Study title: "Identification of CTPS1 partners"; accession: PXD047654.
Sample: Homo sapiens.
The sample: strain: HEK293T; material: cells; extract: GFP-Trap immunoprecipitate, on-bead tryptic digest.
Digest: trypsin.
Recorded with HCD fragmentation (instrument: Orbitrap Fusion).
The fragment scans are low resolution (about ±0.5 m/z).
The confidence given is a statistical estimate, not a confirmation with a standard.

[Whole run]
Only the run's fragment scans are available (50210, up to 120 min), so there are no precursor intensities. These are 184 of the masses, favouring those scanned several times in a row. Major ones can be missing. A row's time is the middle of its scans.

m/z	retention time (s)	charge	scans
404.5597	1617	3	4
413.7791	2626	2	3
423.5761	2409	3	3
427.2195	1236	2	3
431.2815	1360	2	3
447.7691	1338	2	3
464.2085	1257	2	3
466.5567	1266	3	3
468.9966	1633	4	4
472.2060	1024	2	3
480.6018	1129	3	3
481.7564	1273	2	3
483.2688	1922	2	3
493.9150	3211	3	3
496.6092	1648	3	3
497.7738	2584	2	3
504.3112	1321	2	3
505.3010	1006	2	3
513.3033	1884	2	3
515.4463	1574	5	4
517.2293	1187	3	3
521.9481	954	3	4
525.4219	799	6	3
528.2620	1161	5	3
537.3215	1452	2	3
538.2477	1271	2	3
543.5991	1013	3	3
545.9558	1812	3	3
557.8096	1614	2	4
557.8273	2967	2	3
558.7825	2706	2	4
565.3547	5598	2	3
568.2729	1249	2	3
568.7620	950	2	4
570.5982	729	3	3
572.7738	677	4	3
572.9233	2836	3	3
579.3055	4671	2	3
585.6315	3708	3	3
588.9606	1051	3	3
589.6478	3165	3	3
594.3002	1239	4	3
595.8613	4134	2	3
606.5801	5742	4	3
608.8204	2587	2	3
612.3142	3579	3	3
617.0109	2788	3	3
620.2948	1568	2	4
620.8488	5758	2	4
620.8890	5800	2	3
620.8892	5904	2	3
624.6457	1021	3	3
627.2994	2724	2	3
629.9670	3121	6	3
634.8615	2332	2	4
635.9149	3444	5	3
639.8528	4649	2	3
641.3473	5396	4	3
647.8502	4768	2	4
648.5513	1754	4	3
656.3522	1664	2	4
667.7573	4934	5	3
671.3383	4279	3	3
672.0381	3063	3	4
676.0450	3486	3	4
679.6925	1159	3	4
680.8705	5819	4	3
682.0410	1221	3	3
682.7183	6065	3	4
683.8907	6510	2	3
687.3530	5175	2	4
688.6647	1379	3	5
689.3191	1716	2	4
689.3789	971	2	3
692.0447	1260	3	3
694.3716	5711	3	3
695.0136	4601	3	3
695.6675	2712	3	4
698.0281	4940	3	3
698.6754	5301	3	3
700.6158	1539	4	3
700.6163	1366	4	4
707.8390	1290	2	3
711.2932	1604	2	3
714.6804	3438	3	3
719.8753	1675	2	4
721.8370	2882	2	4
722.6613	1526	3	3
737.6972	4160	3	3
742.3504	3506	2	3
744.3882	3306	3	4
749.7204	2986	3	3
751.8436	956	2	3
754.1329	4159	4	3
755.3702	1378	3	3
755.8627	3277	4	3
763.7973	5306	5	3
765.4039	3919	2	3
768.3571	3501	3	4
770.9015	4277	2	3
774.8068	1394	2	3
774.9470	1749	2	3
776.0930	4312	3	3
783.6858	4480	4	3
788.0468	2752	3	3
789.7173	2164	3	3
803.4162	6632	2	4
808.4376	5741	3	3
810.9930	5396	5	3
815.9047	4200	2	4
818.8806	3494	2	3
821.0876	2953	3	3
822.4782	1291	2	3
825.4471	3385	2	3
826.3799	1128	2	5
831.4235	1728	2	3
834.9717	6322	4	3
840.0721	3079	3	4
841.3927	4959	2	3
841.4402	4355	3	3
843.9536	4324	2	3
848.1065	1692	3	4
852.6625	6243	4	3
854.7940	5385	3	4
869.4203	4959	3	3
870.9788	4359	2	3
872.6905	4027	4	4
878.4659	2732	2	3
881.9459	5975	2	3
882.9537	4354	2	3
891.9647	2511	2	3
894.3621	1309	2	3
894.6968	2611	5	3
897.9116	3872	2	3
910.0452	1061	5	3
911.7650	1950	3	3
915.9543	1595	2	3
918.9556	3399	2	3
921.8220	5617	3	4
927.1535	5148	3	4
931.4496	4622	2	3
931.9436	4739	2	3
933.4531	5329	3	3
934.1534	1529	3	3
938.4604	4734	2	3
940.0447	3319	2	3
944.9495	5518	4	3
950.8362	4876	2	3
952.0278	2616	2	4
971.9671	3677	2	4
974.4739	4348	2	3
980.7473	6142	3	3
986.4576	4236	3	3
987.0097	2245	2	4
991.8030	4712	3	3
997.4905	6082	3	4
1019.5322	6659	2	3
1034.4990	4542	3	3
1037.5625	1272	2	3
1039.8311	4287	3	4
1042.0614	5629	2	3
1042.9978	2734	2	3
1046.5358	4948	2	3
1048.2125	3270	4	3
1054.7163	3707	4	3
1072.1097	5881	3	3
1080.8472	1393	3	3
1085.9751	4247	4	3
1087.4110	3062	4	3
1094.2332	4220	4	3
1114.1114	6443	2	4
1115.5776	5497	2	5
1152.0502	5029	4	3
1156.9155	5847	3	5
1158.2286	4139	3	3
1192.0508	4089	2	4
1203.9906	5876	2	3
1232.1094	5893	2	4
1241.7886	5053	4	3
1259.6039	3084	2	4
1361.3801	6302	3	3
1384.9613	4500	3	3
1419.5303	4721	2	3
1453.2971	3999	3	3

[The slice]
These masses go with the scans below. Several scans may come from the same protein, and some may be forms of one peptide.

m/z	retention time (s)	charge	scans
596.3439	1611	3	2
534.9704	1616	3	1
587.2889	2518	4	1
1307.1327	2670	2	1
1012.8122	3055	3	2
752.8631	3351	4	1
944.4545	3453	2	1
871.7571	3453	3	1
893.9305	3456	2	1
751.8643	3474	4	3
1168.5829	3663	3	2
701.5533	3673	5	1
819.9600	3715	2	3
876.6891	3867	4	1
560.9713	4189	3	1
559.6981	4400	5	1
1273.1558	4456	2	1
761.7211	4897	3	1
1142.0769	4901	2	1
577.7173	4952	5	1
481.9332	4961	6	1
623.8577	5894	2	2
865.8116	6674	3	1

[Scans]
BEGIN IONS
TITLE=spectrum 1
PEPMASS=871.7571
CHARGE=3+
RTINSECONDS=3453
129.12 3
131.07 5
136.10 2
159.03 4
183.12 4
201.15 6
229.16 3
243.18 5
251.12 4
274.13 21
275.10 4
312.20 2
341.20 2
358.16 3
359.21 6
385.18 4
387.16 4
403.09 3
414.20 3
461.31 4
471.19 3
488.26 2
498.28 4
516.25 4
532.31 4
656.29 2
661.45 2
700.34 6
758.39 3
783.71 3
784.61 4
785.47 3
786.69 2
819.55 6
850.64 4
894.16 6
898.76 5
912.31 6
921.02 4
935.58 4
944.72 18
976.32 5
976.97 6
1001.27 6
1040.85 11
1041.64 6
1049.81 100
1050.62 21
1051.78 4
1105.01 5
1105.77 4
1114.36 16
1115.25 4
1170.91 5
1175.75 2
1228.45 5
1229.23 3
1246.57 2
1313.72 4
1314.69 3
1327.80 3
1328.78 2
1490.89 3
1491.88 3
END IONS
Fragment assignments: 461.31 y3; 532.31 y4; 661.45 y5; 1313.72 y10; 850.64 y13²⁺; 894.16 y14²⁺; 944.72 y15²⁺; 1001.27 y16²⁺; 1049.81 y17²⁺; 1114.36 y18²⁺; 274.13 b3; 387.16 b4; 516.25 b5; 976.97 b17²⁺; 498.28 b5-H2O; 131.07 a2; 136.10 imm. Y; 1314.69 y10 isotope
Top hit: SADLEPITSQEEPVRYHEAWQK (0.99)
Protein: CTP synthase 1 (CTPS1, P17812)

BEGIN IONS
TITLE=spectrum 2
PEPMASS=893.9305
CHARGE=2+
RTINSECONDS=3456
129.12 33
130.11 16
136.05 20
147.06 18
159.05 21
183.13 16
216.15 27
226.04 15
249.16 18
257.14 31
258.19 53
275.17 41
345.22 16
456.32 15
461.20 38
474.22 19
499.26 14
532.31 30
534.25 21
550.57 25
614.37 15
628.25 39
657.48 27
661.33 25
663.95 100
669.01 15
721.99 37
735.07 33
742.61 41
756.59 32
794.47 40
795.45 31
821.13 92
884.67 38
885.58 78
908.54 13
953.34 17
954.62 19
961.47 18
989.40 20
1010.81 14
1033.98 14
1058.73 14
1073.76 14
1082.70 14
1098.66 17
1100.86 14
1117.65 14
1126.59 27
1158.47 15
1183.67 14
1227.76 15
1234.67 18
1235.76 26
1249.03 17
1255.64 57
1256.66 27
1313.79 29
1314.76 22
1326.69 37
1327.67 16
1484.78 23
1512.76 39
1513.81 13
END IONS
Against scan 1, this peptide measures about 826.40 Da lighter. The peaks in common include scan 1's y3, y4, y5 and y10.
Fragment assignments: 147.06 y1; 275.17 y2; 461.20 y3; 532.31 y4; 661.33 y5; 961.47 y7; 1117.65 y8; 1313.79 y10; 657.48 y10²⁺; 721.99 y11²⁺; 216.15 b2; 345.22 b3; 474.22 b4; 989.40 b8; 1126.59 b9; 1255.64 b10; 628.25 b10²⁺; 1326.69 b11; 663.95 b11²⁺; 1512.76 b12; 821.13 b13²⁺; 129.12 y1-H2O; 257.14 y2-H2O; 456.32 b4-H2O; 1484.78 a12; 884.67 p-H2O²⁺; 136.05 imm. Y; 159.05 imm. W; 1256.66 b10 isotope; 1314.76 y10 isotope; 1327.67 b11 isotope; 1513.81 b12 isotope
Top hit: SQEEPVRYHEAWQK (0.99)
Protein: CTP synthase 1 (CTPS1, P17812)

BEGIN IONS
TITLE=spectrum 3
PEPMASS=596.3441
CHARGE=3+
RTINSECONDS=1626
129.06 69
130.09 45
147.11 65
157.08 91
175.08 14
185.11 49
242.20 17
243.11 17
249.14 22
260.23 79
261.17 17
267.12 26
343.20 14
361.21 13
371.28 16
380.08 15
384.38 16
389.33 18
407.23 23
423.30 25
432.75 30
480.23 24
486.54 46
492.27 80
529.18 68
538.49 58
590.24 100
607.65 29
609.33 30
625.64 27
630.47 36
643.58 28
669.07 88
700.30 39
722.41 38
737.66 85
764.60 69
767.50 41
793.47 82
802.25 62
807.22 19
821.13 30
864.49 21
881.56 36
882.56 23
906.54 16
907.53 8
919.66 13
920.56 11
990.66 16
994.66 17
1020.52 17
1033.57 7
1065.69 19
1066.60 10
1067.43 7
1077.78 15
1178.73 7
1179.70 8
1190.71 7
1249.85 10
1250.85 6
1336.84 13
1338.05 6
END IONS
Fragment assignments: 147.11 y1; 260.23 y2; 389.33 y3; 630.47 y5; 767.50 y6; 384.38 y6²⁺; 881.56 y7; 994.66 y8; 1065.69 y9; 1178.73 y10; 590.24 y10²⁺; 1249.85 y11; 625.64 y11²⁺; 1336.84 y12; 669.07 y12²⁺; 737.66 y13²⁺; 492.27 y13³⁺; 802.25 y14²⁺; 185.11 b2; 609.33 b6; 722.41 b7; 793.47 b8; 906.54 b9; 1020.52 b10; 643.58 b12²⁺; 700.30 b13²⁺; 764.60 b14²⁺; 821.13 b15²⁺; 129.06 y1-H2O; 242.20 y2-H2O; 371.28 y3-H2O; 864.49 y7-NH3; 157.08 a2; 423.30 a4; 882.56 y7 isotope; 907.53 b9 isotope; 1066.60 y9 isotope; 1250.85 y11 isotope
Top hit: ALEHSALAINHKLEIK (0.99)
Protein: CTP synthase 1 (CTPS1, P17812)

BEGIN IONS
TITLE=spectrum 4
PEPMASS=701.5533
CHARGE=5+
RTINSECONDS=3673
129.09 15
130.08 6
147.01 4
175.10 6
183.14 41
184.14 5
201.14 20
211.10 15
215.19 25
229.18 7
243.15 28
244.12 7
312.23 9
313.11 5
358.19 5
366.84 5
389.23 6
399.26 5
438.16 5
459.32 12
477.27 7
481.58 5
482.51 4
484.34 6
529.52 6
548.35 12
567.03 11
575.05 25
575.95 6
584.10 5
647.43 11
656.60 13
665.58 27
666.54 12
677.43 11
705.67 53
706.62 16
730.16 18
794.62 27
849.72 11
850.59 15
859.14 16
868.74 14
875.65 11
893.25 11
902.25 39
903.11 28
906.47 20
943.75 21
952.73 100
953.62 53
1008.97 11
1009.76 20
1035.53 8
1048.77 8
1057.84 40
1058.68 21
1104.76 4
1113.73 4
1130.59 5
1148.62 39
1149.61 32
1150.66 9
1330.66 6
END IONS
Fragment assignments: 147.01 y1; 477.27 y3; 548.35 y4; 677.43 y5; 665.58 y10²⁺; 730.16 y11²⁺; 794.62 y12²⁺; 902.25 y14²⁺; 952.73 y15²⁺; 1008.97 y16²⁺; 1057.84 y17²⁺; 705.67 y17³⁺; 243.15 b2; 484.34 b4; 647.43 b5; 875.65 b7; 438.16 b7²⁺; 1148.62 b10; 575.05 b10²⁺; 129.09 y1-H2O; 459.32 y3-H2O; 1130.59 b10-H2O; 215.19 a2; 1149.61 b10 isotope
Top hit: LEIKYIDSADLEPITSQEEPVRYHEAW[Oxidation]QK (0.75)
Protein: CTP synthase 1 (CTPS1, P17812), if the peptide is right

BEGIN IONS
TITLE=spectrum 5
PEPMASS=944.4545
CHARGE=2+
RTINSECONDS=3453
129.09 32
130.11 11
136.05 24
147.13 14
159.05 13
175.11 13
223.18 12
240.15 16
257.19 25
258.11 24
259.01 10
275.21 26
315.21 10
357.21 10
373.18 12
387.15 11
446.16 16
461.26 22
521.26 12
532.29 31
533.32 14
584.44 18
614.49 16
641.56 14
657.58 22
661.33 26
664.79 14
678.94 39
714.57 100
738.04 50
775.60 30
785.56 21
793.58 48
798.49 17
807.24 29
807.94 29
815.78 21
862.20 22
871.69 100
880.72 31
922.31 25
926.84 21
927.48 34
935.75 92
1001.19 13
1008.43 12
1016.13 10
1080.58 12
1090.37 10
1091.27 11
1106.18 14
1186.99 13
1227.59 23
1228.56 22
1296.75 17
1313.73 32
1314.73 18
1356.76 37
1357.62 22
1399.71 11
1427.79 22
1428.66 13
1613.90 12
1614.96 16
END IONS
Relative to scan 2, the neutral mass is about 101.05 Da heavier. The peaks in common include scan 2's y1, y2, y3, y4, y5, y10 and y10²⁺. Shifted by that mass, divided by the ion's charge: that scan's b3 to 446.16 (b4 here), b9 to 1227.59 (b10 here), b10 to 1356.76 (b11 here), b10²⁺ to 678.94 (b11²⁺ here), b11 to 1427.79 (b12 here).
Fragment assignments: 147.13 y1; 275.21 y2; 461.26 y3; 532.29 y4; 661.33 y5; 798.49 y6; 1313.73 y10; 657.58 y10²⁺; 446.16 b4; 927.48 b8; 1227.59 b10; 614.49 b10²⁺; 1356.76 b11; 678.94 b11²⁺; 1427.79 b12; 714.57 b12²⁺; 1613.90 b13; 871.69 b14²⁺; 129.09 y1-H2O; 257.19 y2-H2O; 1399.71 a12; 935.75 p-H2O²⁺; 136.05 imm. Y; 159.05 imm. W; 533.32 y4 isotope; 1314.73 y10 isotope; 1357.62 b11 isotope; 1428.66 b12 isotope
Top hit: TSQEEPVRYHEAWQK (0.99)
Protein: CTP synthase 1 (CTPS1, P17812)

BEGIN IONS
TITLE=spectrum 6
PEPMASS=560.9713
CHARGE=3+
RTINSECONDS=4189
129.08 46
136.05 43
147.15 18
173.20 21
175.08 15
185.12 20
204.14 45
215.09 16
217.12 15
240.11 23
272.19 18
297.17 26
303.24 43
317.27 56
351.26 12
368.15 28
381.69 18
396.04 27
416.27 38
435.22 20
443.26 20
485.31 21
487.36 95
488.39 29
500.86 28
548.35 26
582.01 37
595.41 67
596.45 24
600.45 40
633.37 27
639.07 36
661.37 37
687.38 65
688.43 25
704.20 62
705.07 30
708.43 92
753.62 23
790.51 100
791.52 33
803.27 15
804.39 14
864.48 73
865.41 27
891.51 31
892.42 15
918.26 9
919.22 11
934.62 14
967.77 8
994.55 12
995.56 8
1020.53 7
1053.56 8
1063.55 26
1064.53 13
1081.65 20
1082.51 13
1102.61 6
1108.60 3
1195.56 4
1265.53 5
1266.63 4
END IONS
Fragment assignments: 147.15 y1; 204.14 y2; 303.24 y3; 416.27 y4; 487.36 y5; 600.45 y6; 687.38 y7; 790.51 y8; 1020.53 y10; 435.22 b3; 548.35 b4; 661.37 b5; 994.55 b8; 1081.65 b9; 1265.53 b11; 129.08 y1-H2O; 1063.55 b9-H2O; 1053.56 a9; 396.04 y8²⁺ or b6²⁺; 633.37 b11²⁺ or a5; 891.51 y9 or b7; 136.05 imm. Y; 488.39 y5 isotope; 688.43 y7 isotope; 791.52 y8 isotope; 995.56 b8 isotope; 1064.53 b9-H2O isotope; 1082.51 b9 isotope; 1266.63 b11 isotope
Top hit: YDRLLETCSIALVGK (0.99)
Protein: CTP synthase 1 (CTPS1, P17812)

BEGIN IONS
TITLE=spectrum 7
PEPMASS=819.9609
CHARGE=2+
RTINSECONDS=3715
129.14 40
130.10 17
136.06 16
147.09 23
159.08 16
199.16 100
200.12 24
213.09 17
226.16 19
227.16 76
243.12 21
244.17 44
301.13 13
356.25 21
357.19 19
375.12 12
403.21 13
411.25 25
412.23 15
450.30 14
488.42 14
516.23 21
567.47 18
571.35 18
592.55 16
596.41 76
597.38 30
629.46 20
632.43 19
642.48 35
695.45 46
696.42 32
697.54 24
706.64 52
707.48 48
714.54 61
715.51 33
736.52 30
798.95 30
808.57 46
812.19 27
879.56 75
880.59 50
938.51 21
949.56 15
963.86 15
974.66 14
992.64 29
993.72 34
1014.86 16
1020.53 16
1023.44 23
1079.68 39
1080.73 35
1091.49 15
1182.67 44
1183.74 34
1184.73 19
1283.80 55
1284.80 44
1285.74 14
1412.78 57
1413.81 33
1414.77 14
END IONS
Fragment assignments: 147.09 y1; 411.25 y3; 596.41 y5; 695.45 y6; 808.57 y7; 879.56 y8; 992.64 y9; 1079.68 y10; 1182.67 y11; 1283.80 y12; 642.48 y12²⁺; 1412.78 y13; 227.16 b2; 356.25 b3; 129.14 y1-H2O; 974.66 y9-H2O; 629.46 b6-H2O; 199.16 a2; 136.06 imm. Y; 597.38 y5 isotope; 880.59 y8 isotope; 1183.74 y11 isotope; 1284.80 y12 isotope; 1413.81 y13 isotope
Top hit: LLETCSIALVGKYTK (0.99)
Protein: CTP synthase 1 (CTPS1, P17812)

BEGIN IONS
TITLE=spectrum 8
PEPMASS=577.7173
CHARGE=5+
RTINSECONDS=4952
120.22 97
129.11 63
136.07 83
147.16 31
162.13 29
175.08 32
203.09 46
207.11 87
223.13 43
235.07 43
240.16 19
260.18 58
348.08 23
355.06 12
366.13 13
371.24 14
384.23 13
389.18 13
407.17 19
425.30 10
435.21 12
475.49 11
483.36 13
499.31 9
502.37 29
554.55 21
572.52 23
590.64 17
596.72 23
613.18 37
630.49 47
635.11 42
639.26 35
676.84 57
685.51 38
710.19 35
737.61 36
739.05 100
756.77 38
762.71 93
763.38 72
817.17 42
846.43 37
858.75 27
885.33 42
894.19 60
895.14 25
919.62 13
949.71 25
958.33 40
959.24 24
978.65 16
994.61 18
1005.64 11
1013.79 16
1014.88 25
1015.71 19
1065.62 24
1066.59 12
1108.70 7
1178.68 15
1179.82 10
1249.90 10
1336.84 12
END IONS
Compared with scan 3, this peptide measures about 1097.54 Da heavier. The peaks in common include that scan's y5, y6²⁺, y8, y9, y10, y11, y12 and y13²⁺.
Fragment assignments: 147.16 y1; 260.18 y2; 389.18 y3; 502.37 y4; 630.49 y5; 384.23 y6²⁺; 994.61 y8; 1065.62 y9; 1178.68 y10; 1249.90 y11; 1336.84 y12; 737.61 y13²⁺; 858.75 y15²⁺; 894.19 y16²⁺; 596.72 y16³⁺; 958.33 y17²⁺; 639.26 y17³⁺; 1014.88 y18²⁺; 676.84 y18³⁺; 710.19 y19³⁺; 739.05 y20³⁺; 762.71 y21³⁺; 817.17 y22³⁺; 235.07 b2; 129.11 y1-H2O; 371.24 y3-H2O; 1005.64 y18-H2O²⁺; 207.11 a2; 120.22 imm. F; 136.07 imm. Y; 1066.59 y9 isotope; 1179.82 y10 isotope
Top hit: FSDSYASVIKALEHSALAINHKLEIK (0.99)
Protein: CTP synthase 1 (CTPS1, P17812)

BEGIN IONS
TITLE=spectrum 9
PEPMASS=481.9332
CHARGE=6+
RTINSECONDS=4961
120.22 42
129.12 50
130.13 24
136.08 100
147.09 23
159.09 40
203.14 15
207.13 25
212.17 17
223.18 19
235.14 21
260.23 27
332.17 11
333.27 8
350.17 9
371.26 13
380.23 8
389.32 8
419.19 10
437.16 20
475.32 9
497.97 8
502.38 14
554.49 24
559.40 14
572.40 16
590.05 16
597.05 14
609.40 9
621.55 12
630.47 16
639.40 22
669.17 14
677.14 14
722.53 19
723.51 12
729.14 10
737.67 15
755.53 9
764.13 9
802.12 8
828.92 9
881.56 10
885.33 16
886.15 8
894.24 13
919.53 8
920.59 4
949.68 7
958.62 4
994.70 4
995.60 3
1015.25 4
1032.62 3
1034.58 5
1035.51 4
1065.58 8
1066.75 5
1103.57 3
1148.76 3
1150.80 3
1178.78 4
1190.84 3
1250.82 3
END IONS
Fragment assignments: 147.09 y1; 260.23 y2; 389.32 y3; 502.38 y4; 630.47 y5; 881.56 y7; 994.70 y8; 497.97 y8²⁺; 1065.58 y9; 1178.78 y10; 590.05 y10²⁺; 737.67 y13²⁺; 802.12 y14²⁺; 894.24 y16²⁺; 639.40 y17³⁺; 235.14 b2; 350.17 b3; 437.16 b4; 129.12 y1-H2O; 371.26 y3-H2O; 332.17 b3-H2O; 419.19 b4-H2O; 207.13 a2; 120.22 imm. F; 136.08 imm. Y; 995.60 y8 isotope; 1066.75 y9 isotope
Top hit: FSDSYASVIKALEHSALAINHKLEIK isolated at M+2 (0.99)
Protein: CTP synthase 1 (CTPS1, P17812)

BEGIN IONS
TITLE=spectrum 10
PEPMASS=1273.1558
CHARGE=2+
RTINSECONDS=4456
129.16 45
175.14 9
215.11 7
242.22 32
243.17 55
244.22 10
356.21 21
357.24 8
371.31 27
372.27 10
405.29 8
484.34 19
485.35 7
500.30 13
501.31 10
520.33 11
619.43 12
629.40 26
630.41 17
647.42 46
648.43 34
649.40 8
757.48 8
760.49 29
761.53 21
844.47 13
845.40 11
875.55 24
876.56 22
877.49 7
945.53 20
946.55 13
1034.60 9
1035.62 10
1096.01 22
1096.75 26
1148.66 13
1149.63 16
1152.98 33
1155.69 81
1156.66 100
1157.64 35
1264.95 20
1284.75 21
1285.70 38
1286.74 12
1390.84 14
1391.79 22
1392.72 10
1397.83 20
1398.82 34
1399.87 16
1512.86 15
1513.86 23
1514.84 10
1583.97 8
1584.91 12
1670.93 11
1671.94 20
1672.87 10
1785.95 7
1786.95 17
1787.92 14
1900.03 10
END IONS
Fragment assignments: 175.14 y1; 371.31 y3; 500.30 y4; 757.48 y6; 844.47 y7; 1155.69 y10; 1284.75 y11; 1397.83 y12; 1512.86 y13; 1670.93 y15; 1785.95 y16; 243.17 b2; 356.21 b3; 484.34 b4; 647.42 b5; 760.49 b6; 875.55 b7; 1148.66 b10; 1390.84 b12; 1900.03 b17-NH3; 215.11 a2; 619.43 a5; 629.40 y5 or b5-H2O; 945.53 y8 or b8-NH3; 485.35 b4 isotope
Top hit: LEIKYIDSADLEPITSQEEPVR (0.99)
Protein: CTP synthase 1 (CTPS1, P17812)

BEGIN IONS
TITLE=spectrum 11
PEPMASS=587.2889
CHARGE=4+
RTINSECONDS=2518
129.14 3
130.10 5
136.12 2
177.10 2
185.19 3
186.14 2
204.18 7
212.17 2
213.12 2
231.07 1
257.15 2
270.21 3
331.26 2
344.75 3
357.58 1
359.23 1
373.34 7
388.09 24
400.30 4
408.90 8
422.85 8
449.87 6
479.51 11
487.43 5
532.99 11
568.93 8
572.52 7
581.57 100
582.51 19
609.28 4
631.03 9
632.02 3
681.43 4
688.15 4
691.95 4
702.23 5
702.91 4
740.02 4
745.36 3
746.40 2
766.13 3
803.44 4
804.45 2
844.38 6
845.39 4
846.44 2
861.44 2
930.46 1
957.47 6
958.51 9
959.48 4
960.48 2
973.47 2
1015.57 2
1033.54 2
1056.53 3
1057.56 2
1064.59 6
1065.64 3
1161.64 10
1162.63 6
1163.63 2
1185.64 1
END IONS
Fragment assignments: 204.18 y2; 803.44 y8; 1064.59 y11; 532.99 y11²⁺; 1161.64 y12; 581.57 y12²⁺; 388.09 y12³⁺; 631.03 y13²⁺; 609.28 b3; 408.90 b5²⁺; 973.47 b7; 1185.64 b9; 129.14 y1-H2O; 130.10 y1-NH3; 804.45 y8 isotope; 1065.64 y11 isotope; 1162.63 y12 isotope
Top hit: LC[Glutathione]SAHGVLVPGGFGVRGTEGK (0.85)
Protein: CTP synthase 1 (CTPS1, P17812)

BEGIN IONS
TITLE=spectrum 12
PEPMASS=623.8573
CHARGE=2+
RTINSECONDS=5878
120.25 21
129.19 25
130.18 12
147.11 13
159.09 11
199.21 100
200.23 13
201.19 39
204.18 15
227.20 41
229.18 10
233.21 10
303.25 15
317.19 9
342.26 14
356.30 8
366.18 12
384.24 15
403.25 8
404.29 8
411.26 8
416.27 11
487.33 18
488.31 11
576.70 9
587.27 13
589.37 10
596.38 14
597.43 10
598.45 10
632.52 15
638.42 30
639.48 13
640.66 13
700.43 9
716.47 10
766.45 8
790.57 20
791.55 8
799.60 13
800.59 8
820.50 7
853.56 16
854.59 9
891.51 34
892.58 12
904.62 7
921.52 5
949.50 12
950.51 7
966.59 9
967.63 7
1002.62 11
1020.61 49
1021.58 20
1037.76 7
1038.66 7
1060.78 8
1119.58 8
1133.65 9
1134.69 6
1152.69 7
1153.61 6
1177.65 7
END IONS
Compared with scan 7, the neutral mass is about 392.21 Da lighter. Recurring here: that scan's b2, b3 and y1. Shifted by that mass: that scan's y5 to 204.18 (y2 here), y6 to 303.25 (y3 here), y7 to 416.27 (y4 here), y8 to 487.33 (y5 here), y11 to 790.57 (y8 here).
Fragment assignments: 147.11 y1; 204.18 y2; 303.25 y3; 416.27 y4; 487.33 y5; 790.57 y8; 891.51 y9; 1020.61 y10; 1133.65 y11; 227.20 b2; 356.30 b3; 129.19 y1-H2O; 199.21 a2; 791.55 y8 isotope; 892.58 y9 isotope; 1021.58 y10 isotope; 1134.69 y11 isotope
Top hit: LLETCSIALVGK (0.99)
Protein: CTP synthase 1 (CTPS1, P17812)

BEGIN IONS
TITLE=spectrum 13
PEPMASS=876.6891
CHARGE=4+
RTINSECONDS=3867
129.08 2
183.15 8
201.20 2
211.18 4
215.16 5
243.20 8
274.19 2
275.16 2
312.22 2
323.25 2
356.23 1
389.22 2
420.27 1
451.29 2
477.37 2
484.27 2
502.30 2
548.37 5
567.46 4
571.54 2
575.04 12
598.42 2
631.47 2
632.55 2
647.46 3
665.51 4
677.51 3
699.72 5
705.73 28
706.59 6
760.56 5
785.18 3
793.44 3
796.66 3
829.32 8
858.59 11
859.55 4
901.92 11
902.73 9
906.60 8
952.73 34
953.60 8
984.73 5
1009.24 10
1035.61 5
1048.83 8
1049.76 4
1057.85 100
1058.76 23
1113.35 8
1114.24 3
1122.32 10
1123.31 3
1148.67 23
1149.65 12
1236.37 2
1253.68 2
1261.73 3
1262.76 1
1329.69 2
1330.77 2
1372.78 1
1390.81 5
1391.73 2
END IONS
Compared with scan 10, this peptide measures about 958.43 Da heavier. Recurring here: that scan's b2, b5, b6, b10 and b12. Moved by the same mass: scan 10's y3 to 1329.69 (y10 here).
Fragment assignments: 477.37 y3; 548.37 y4; 677.51 y5; 567.46 y8²⁺; 1329.69 y10; 665.51 y10²⁺; 901.92 y14²⁺; 952.73 y15²⁺; 1009.24 y16²⁺; 1057.85 y17²⁺; 705.73 y17³⁺; 1122.32 y18²⁺; 1236.37 y20²⁺; 243.20 b2; 647.46 b5; 760.56 b6; 1148.67 b10; 575.04 b10²⁺; 1261.73 b11; 631.47 b11²⁺; 1390.81 b12; 215.16 a2; 858.59 y13²⁺ or b7-NH3; 1149.65 b10 isotope; 1262.76 b11 isotope; 1330.77 y10 isotope; 1391.73 b12 isotope
Top hit: LEIKYIDSADLEPITSQEEPVRYHEAW[Oxidation]QK (0.75)
Protein: CTP synthase 1 (CTPS1, P17812), if the peptide is right

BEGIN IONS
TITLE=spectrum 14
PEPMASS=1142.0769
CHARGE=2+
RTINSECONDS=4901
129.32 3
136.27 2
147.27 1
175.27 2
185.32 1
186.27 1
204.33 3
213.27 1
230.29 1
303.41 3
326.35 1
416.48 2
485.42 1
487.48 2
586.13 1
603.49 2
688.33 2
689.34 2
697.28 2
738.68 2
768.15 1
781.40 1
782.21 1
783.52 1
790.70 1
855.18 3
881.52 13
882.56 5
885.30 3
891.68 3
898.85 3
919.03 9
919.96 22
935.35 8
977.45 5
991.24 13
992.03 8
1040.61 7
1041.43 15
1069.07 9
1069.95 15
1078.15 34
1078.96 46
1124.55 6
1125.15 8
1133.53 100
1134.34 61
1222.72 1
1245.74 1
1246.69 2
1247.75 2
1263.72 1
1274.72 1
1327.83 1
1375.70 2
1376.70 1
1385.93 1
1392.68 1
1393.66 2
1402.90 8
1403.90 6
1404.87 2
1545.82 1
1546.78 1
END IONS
Against scan 6, the neutral mass is about 602.25 Da heavier. The peaks in common include that scan's y2, y3, y4 and y5.
Fragment assignments: 204.33 y2; 303.41 y3; 416.48 y4; 487.48 y5; 891.68 y9; 1402.90 y13; 919.03 y16²⁺; 881.52 b7; 991.24 b17²⁺; 1040.61 b18²⁺; 129.32 y1-H2O; 882.56 b7 isotope; 1403.90 y13 isotope
Top hit: EMADRYDRLLETCSIALVGK (0.99)
Protein: CTP synthase 1 (CTPS1, P17812)

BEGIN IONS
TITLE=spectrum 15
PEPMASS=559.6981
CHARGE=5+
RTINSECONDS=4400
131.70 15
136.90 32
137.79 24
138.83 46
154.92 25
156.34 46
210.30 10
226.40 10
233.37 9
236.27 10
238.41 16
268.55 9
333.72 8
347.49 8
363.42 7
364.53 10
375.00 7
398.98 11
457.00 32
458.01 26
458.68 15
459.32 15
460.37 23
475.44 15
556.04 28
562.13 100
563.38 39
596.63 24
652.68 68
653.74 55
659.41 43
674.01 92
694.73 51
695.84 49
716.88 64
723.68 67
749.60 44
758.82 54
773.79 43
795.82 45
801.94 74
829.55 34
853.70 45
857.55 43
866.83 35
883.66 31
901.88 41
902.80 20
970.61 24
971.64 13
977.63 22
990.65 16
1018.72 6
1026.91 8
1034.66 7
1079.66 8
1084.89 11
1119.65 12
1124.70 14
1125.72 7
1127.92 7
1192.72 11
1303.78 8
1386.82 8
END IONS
Fragment assignments: 853.70 y8; 990.65 y9; 1119.65 y10; 1303.78 y12; 652.68 y12²⁺; 716.88 y13²⁺; 901.88 y17²⁺; 1026.91 y19²⁺; 1127.92 y21²⁺; 829.55 b7; 556.04 p-H2O⁵⁺
Top hit: YTKFSDSYASVIKALEHSALAINHK isolated at M+1 (0.60)
Protein: CTP synthase 1 (CTPS1, P17812), if the peptide is right

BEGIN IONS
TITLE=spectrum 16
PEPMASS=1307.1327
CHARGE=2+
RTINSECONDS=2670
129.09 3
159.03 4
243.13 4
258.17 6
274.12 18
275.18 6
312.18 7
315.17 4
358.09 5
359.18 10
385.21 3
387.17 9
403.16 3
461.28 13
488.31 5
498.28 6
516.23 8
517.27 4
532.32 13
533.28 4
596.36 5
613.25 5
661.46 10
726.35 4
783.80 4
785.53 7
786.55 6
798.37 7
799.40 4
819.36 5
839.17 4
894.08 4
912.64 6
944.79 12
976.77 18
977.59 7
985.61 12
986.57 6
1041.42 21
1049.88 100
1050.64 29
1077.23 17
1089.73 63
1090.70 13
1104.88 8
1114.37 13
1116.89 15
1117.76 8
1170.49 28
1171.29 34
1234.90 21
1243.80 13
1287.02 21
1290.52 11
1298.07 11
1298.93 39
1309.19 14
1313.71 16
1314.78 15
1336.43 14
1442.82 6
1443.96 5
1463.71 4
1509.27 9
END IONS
The same neutral mass as scan 1, in a different charge state, but 13 min earlier. The peaks in common include that scan's y3, y4, y5, y10, y14²⁺, y15²⁺, y17²⁺ and y18²⁺.
Fragment assignments: 275.18 y2; 461.28 y3; 532.32 y4; 661.46 y5; 798.37 y6; 1313.71 y10; 1442.82 y11; 894.08 y14²⁺; 944.79 y15²⁺; 1049.88 y17²⁺; 1114.37 y18²⁺; 274.12 b3; 387.17 b4; 516.23 b5; 613.25 b6; 726.35 b7; 1077.23 b19²⁺; 129.09 y1-H2O; 258.17 y2-NH3; 498.28 b5-H2O; 359.18 a4; 488.31 a5; 1170.49 y19²⁺ or b20²⁺; 1298.07 p-H2O²⁺; 533.28 y4 isotope; 1314.78 y10 isotope; 1443.96 y11 isotope
Top hit: SADLEPITSQEEPVRYHEAWQK (0.99)
Protein: CTP synthase 1 (CTPS1, P17812)

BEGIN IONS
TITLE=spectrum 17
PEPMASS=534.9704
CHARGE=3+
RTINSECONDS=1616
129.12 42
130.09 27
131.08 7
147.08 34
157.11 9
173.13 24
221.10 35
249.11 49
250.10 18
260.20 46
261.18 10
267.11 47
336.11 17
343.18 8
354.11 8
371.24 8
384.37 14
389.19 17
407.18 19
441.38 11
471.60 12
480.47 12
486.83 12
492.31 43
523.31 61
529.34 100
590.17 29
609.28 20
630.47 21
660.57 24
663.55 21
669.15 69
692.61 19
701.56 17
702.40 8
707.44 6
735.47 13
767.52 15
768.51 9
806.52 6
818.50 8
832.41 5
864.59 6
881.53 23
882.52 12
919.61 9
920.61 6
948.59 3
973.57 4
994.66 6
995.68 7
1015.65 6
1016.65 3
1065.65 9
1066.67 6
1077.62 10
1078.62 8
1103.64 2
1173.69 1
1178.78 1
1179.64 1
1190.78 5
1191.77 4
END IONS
Relative to scan 3, the neutral mass is about 184.12 Da lighter. Shared peaks include scan 3's y6²⁺, y7, y8, y9, y10, y10²⁺, y12²⁺ and y13³⁺. Moved by the same mass: scan 3's b8 to 609.28 (b6 here).
Fragment assignments: 147.08 y1; 260.20 y2; 389.19 y3; 630.47 y5; 767.52 y6; 384.37 y6²⁺; 881.53 y7; 441.38 y7²⁺; 994.66 y8; 1065.65 y9; 1178.78 y10; 590.17 y10²⁺; 669.15 y12²⁺; 492.31 y13³⁺; 267.11 b2; 354.11 b3; 609.28 b6; 973.57 b9; 129.12 y1-H2O; 371.24 y3-H2O; 864.59 y7-NH3; 249.11 b2-H2O; 336.11 b3-H2O; 407.18 b4-H2O; 663.55 b12-H2O²⁺; 529.34 p-H2O³⁺; 768.51 y6 isotope; 882.52 y7 isotope; 1066.67 y9 isotope
Top hit: EHSALAINHKLEIK (0.99)
Protein: CTP synthase 1 (CTPS1, P17812)

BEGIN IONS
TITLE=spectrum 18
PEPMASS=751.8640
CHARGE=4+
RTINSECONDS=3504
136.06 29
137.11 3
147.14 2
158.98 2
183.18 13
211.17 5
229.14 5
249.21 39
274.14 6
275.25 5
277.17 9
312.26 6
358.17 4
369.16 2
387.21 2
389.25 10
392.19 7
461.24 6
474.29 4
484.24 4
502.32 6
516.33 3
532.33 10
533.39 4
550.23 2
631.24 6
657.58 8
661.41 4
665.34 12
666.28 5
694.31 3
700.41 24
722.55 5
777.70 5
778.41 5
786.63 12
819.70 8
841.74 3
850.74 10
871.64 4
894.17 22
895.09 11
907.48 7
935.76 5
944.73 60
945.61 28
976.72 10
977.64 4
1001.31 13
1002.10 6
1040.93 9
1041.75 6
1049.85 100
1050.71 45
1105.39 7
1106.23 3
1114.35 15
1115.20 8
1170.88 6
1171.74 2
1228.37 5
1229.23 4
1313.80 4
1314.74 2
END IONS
Relative to scan 16, this peptide measures about 391.18 Da heavier. Shared peaks include scan 16's y4, y5, y10, y14²⁺, y17²⁺ and y18²⁺. Moved by the same mass: scan 16's b3 to 665.34 (b6 here), b4 to 778.41 (b7 here), b5 to 907.48 (b8 here).
Fragment assignments: 147.14 y1; 532.33 y4; 661.41 y5; 1313.80 y10; 657.58 y10²⁺; 786.63 y12²⁺; 850.74 y13²⁺; 894.17 y14²⁺; 1001.31 y16²⁺; 1049.85 y17²⁺; 700.41 y17³⁺; 1114.35 y18²⁺; 1170.88 y19²⁺; 277.17 b2; 392.19 b3; 550.23 b5; 665.34 b6; 778.41 b7; 907.48 b8; 249.21 a2; 944.73 y15²⁺ or b17²⁺; 1040.93 y17-H2O²⁺ or y17-NH3²⁺; 136.06 imm. Y; 158.98 imm. W; 533.39 y4 isotope; 666.28 b6 isotope; 1314.74 y10 isotope
Top hit: YIDSADLEPITSQEEPVRYHEAWQK (0.99)
Protein: CTP synthase 1 (CTPS1, P17812)

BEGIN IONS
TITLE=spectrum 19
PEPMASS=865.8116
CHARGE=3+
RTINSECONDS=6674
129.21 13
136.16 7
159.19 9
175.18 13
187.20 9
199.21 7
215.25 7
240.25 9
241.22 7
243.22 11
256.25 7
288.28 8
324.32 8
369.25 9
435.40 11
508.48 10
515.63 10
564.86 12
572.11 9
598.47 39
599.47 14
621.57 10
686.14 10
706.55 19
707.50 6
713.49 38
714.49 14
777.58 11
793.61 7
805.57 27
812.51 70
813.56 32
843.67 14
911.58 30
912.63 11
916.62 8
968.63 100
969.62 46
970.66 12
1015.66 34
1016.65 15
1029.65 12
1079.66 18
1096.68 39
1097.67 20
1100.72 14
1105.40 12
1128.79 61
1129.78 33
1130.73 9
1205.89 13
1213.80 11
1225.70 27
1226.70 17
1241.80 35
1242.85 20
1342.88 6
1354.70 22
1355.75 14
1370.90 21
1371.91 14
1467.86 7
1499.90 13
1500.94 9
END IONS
Fragment assignments: 175.18 y1; 288.28 y2; 435.40 y3; 598.47 y4; 713.49 y5; 812.51 y6; 911.58 y7; 968.63 y8; 1096.68 y9; 1225.70 y10; 1354.70 y11; 1467.86 y12; 1105.40 y18²⁺; 187.20 b2; 706.55 b6; 805.57 b7; 1015.66 b9; 508.48 b9²⁺; 1128.79 b10; 564.86 b10²⁺; 1241.80 b11; 621.57 b11²⁺; 1370.90 b12; 686.14 b12²⁺; 1499.90 b13; 1079.66 y9-NH3; 256.25 b3-H2O; 369.25 b4-H2O; 159.19 a2; 777.58 a7; 1342.88 a12; 136.16 imm. Y; 599.47 y4 isotope; 707.50 b6 isotope; 714.49 y5 isotope; 813.56 y6 isotope; 912.63 y7 isotope; 969.62 y8 isotope; 1016.65 b9 isotope; 1097.67 y9 isotope; 1129.78 b10 isotope; 1226.70 y10 isotope; 1242.85 b11 isotope; 1355.75 y11 isotope; 1371.91 b12 isotope; 1500.94 b13 isotope
Top hit: VSSIYRVPLLLEEQGVVDYFLR (0.99)
Protein: CTP synthase 1 (CTPS1, P17812)

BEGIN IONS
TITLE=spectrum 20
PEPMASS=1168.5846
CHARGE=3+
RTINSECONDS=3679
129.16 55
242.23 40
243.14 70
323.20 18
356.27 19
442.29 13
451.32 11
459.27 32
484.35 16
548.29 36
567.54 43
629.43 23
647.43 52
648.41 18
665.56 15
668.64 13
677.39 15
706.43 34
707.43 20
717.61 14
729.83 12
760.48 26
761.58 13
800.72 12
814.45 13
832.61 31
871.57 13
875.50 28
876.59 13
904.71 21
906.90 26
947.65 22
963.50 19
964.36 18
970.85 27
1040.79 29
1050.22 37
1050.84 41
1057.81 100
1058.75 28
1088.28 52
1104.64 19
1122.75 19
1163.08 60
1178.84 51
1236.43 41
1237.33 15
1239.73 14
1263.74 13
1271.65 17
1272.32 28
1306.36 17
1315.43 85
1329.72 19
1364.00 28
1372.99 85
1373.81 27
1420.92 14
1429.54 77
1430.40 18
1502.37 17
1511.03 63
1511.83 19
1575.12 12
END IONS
Compared with scan 10, the neutral mass is about 958.43 Da heavier. Shared peaks include that scan's b2, b3, b4, b5, b6 and b7. Moved by the same mass: that scan's y3 to 1329.72 (y10 here).
Fragment assignments: 548.29 y4; 677.39 y5; 814.45 y6; 567.54 y8²⁺; 1329.72 y10; 665.56 y10²⁺; 729.83 y11²⁺; 1057.81 y17²⁺; 1178.84 y19²⁺; 1236.43 y20²⁺; 1271.65 y21²⁺; 1315.43 y22²⁺; 1372.99 y23²⁺; 1429.54 y24²⁺; 1511.03 y25²⁺; 1575.12 y26²⁺; 1050.22 y26³⁺; 243.14 b2; 356.27 b3; 484.35 b4; 647.43 b5; 760.48 b6; 875.50 b7; 1088.28 b19²⁺; 129.16 y1-H2O; 459.27 y3-H2O; 1306.36 y22-H2O²⁺; 629.43 b5-H2O or y15-H2O³⁺; 648.41 b5 isotope; 761.58 b6 isotope; 876.59 b7 isotope
Top hit: LEIKYIDSADLEPITSQEEPVRYHEAW[Oxidation]QK (0.70)
Protein: CTP synthase 1 (CTPS1, P17812), if the peptide is right

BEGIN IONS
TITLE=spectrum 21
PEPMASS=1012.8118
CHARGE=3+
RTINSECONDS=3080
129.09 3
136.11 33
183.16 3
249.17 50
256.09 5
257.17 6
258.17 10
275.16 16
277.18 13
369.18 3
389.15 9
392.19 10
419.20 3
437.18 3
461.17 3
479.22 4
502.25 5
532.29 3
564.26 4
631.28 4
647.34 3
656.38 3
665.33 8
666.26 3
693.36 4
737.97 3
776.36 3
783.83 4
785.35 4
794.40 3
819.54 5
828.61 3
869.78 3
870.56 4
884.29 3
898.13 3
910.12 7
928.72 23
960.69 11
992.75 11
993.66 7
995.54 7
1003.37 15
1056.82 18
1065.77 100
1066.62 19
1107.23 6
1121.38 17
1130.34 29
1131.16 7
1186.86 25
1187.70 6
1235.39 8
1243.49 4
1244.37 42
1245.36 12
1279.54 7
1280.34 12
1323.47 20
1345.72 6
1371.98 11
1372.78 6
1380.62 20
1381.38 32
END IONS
Relative to scan 18, this peptide measures about 31.99 Da heavier. Recurring here: scan 18's b2, b3 and b6. Shifted by that mass, divided by the ion's charge: scan 18's y4 to 564.26, y5 to 693.36, y10 to 1345.72, y14²⁺ to 910.12, y17²⁺ to 1065.77.
Fragment assignments: 275.16 y2; 564.26 y4; 693.36 y5; 1345.72 y10; 737.97 y11²⁺; 910.12 y14²⁺; 960.69 y15²⁺; 1065.77 y17²⁺; 1130.34 y18²⁺; 1186.86 y19²⁺; 1244.37 y20²⁺; 1279.54 y21²⁺; 1323.47 y22²⁺; 1380.62 y23²⁺; 277.18 b2; 392.19 b3; 479.22 b4; 665.33 b6; 129.09 y1-H2O; 257.17 y2-H2O; 258.17 y2-NH3; 1056.82 y17-H2O²⁺; 461.17 b4-H2O; 532.29 b5-H2O; 647.34 b6-H2O; 249.17 a2; 1121.38 y18-H2O²⁺ or y18-NH3²⁺; 136.11 imm. Y; 666.26 b6 isotope
Top hit: YIDSADLEPITSQEEPVRYHEAW[Dioxidation]QK (0.85)
Protein: CTP synthase 1 (CTPS1, P17812)

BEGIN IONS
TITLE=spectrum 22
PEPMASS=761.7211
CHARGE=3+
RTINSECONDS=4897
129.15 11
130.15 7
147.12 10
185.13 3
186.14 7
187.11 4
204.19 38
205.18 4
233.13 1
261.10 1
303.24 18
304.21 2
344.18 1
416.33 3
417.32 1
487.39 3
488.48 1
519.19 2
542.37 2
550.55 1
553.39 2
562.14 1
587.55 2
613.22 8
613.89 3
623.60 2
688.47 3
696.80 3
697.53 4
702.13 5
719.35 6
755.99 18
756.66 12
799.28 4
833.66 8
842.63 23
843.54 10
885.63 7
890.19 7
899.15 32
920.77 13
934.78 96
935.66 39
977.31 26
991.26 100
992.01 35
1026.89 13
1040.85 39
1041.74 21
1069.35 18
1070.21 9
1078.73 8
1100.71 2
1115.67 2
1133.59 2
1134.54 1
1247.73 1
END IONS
Same neutral mass as scan 14, at another charge and at about the same time. Recurring here: that scan's b17²⁺, b18²⁺, y2, y3, y4 and y5.
Fragment assignments: 147.12 y1; 204.19 y2; 303.24 y3; 416.33 y4; 487.39 y5; 702.13 y13²⁺; 613.22 y16³⁺; 261.10 b2; 696.80 b11²⁺; 799.28 b13²⁺; 842.63 b14²⁺; 899.15 b15²⁺; 934.78 b16²⁺; 991.26 b17²⁺; 1040.85 b18²⁺; 1069.35 b19²⁺; 129.15 y1-H2O; 186.14 y2-H2O; 833.66 b14-H2O²⁺; 890.19 b15-H2O²⁺; 755.99 p-H2O³⁺; 488.48 y5 isotope
Top hit: EMADRYDRLLETCSIALVGK (0.99)
Protein: CTP synthase 1 (CTPS1, P17812)

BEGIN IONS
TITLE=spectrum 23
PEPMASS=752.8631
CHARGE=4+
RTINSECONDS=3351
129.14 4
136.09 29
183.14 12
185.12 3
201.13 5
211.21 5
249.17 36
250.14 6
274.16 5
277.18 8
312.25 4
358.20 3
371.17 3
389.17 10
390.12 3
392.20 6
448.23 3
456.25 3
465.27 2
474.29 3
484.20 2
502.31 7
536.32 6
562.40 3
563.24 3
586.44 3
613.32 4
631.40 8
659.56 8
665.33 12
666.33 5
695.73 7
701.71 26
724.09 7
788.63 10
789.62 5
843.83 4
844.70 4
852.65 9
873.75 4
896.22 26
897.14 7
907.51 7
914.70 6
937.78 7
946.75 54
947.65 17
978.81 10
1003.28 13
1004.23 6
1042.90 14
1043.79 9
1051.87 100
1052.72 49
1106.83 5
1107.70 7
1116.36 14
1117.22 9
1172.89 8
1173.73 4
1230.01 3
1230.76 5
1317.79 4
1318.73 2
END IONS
Relative to scan 18, the neutral mass is about 4.00 Da heavier. Recurring here: scan 18's b2, b3 and b8. Moved by the same mass, divided by the ion's charge: scan 18's y4 to 536.32, y10 to 1317.79, y10²⁺ to 659.56, y12²⁺ to 788.63, y13²⁺ to 852.65.
Fragment assignments: 465.27 y3; 536.32 y4; 1317.79 y10; 659.56 y10²⁺; 724.09 y11²⁺; 788.63 y12²⁺; 852.65 y13²⁺; 896.22 y14²⁺; 946.75 y15²⁺; 1003.28 y16²⁺; 1051.87 y17²⁺; 701.71 y17³⁺; 1116.36 y18²⁺; 1230.01 y20²⁺; 277.18 b2; 392.20 b3; 907.51 b8; 129.14 y1-H2O; 448.23 y3-NH3; 249.17 a2; 665.33 y5 or b6; 1042.90 y17-H2O²⁺ or y17-NH3²⁺; 1172.89 y19²⁺ or b20²⁺; 136.09 imm. Y; 1318.73 y10 isotope
Top hit: YIDSADLEPITSQEEPVRYHEAW[Trp->Kynurenin]QK (0.85)
Protein: CTP synthase 1 (CTPS1, P17812)

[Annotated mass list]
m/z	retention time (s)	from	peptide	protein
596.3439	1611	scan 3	ALEHSALAINHKLEIK	CTPS1
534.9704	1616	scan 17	EHSALAINHKLEIK	CTPS1
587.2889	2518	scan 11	LC[Glutathione]SAHGVLVPGGFGVRGTEGK	CTPS1
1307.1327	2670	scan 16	SADLEPITSQEEPVRYHEAWQK	CTPS1
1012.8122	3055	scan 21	YIDSADLEPITSQEEPVRYHEAW[Dioxidation]QK	CTPS1
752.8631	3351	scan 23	YIDSADLEPITSQEEPVRYHEAW[Trp->Kynurenin]QK	CTPS1
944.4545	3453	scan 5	TSQEEPVRYHEAWQK	CTPS1
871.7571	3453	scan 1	SADLEPITSQEEPVRYHEAWQK	CTPS1
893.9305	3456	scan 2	SQEEPVRYHEAWQK	CTPS1
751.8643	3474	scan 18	YIDSADLEPITSQEEPVRYHEAWQK	CTPS1
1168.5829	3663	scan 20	LEIKYIDSADLEPITSQEEPVRYHEAW[Oxidation]QK (uncertain)	CTPS1, if the peptide is right
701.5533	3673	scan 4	LEIKYIDSADLEPITSQEEPVRYHEAW[Oxidation]QK (uncertain)	CTPS1, if the peptide is right
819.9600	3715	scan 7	LLETCSIALVGKYTK	CTPS1
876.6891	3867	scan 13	LEIKYIDSADLEPITSQEEPVRYHEAW[Oxidation]QK (uncertain)	CTPS1, if the peptide is right
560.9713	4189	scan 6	YDRLLETCSIALVGK	CTPS1
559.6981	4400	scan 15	YTKFSDSYASVIKALEHSALAINHK isolated at M+1 (uncertain)	CTPS1, if the peptide is right
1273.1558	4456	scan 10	LEIKYIDSADLEPITSQEEPVR	CTPS1
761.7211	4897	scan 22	EMADRYDRLLETCSIALVGK	CTPS1
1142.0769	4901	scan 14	EMADRYDRLLETCSIALVGK	CTPS1
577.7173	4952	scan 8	FSDSYASVIKALEHSALAINHKLEIK	CTPS1
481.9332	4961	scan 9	FSDSYASVIKALEHSALAINHKLEIK isolated at M+2	CTPS1
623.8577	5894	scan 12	LLETCSIALVGK	CTPS1
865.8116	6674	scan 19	VSSIYRVPLLLEEQGVVDYFLR	CTPS1

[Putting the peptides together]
- Scans 1, 2, 3, 5, 6, 7, 8, 9, 10, 11, 12, 14, 16, 17, 18, 19, 21, 22 and 23: 14 peptides of CTP synthase 1 (CTPS1, P17812). These scans cover residues 247-268 and 287-381 of its 591 residues. Scans 4, 13, 15 and 20 may belong here too.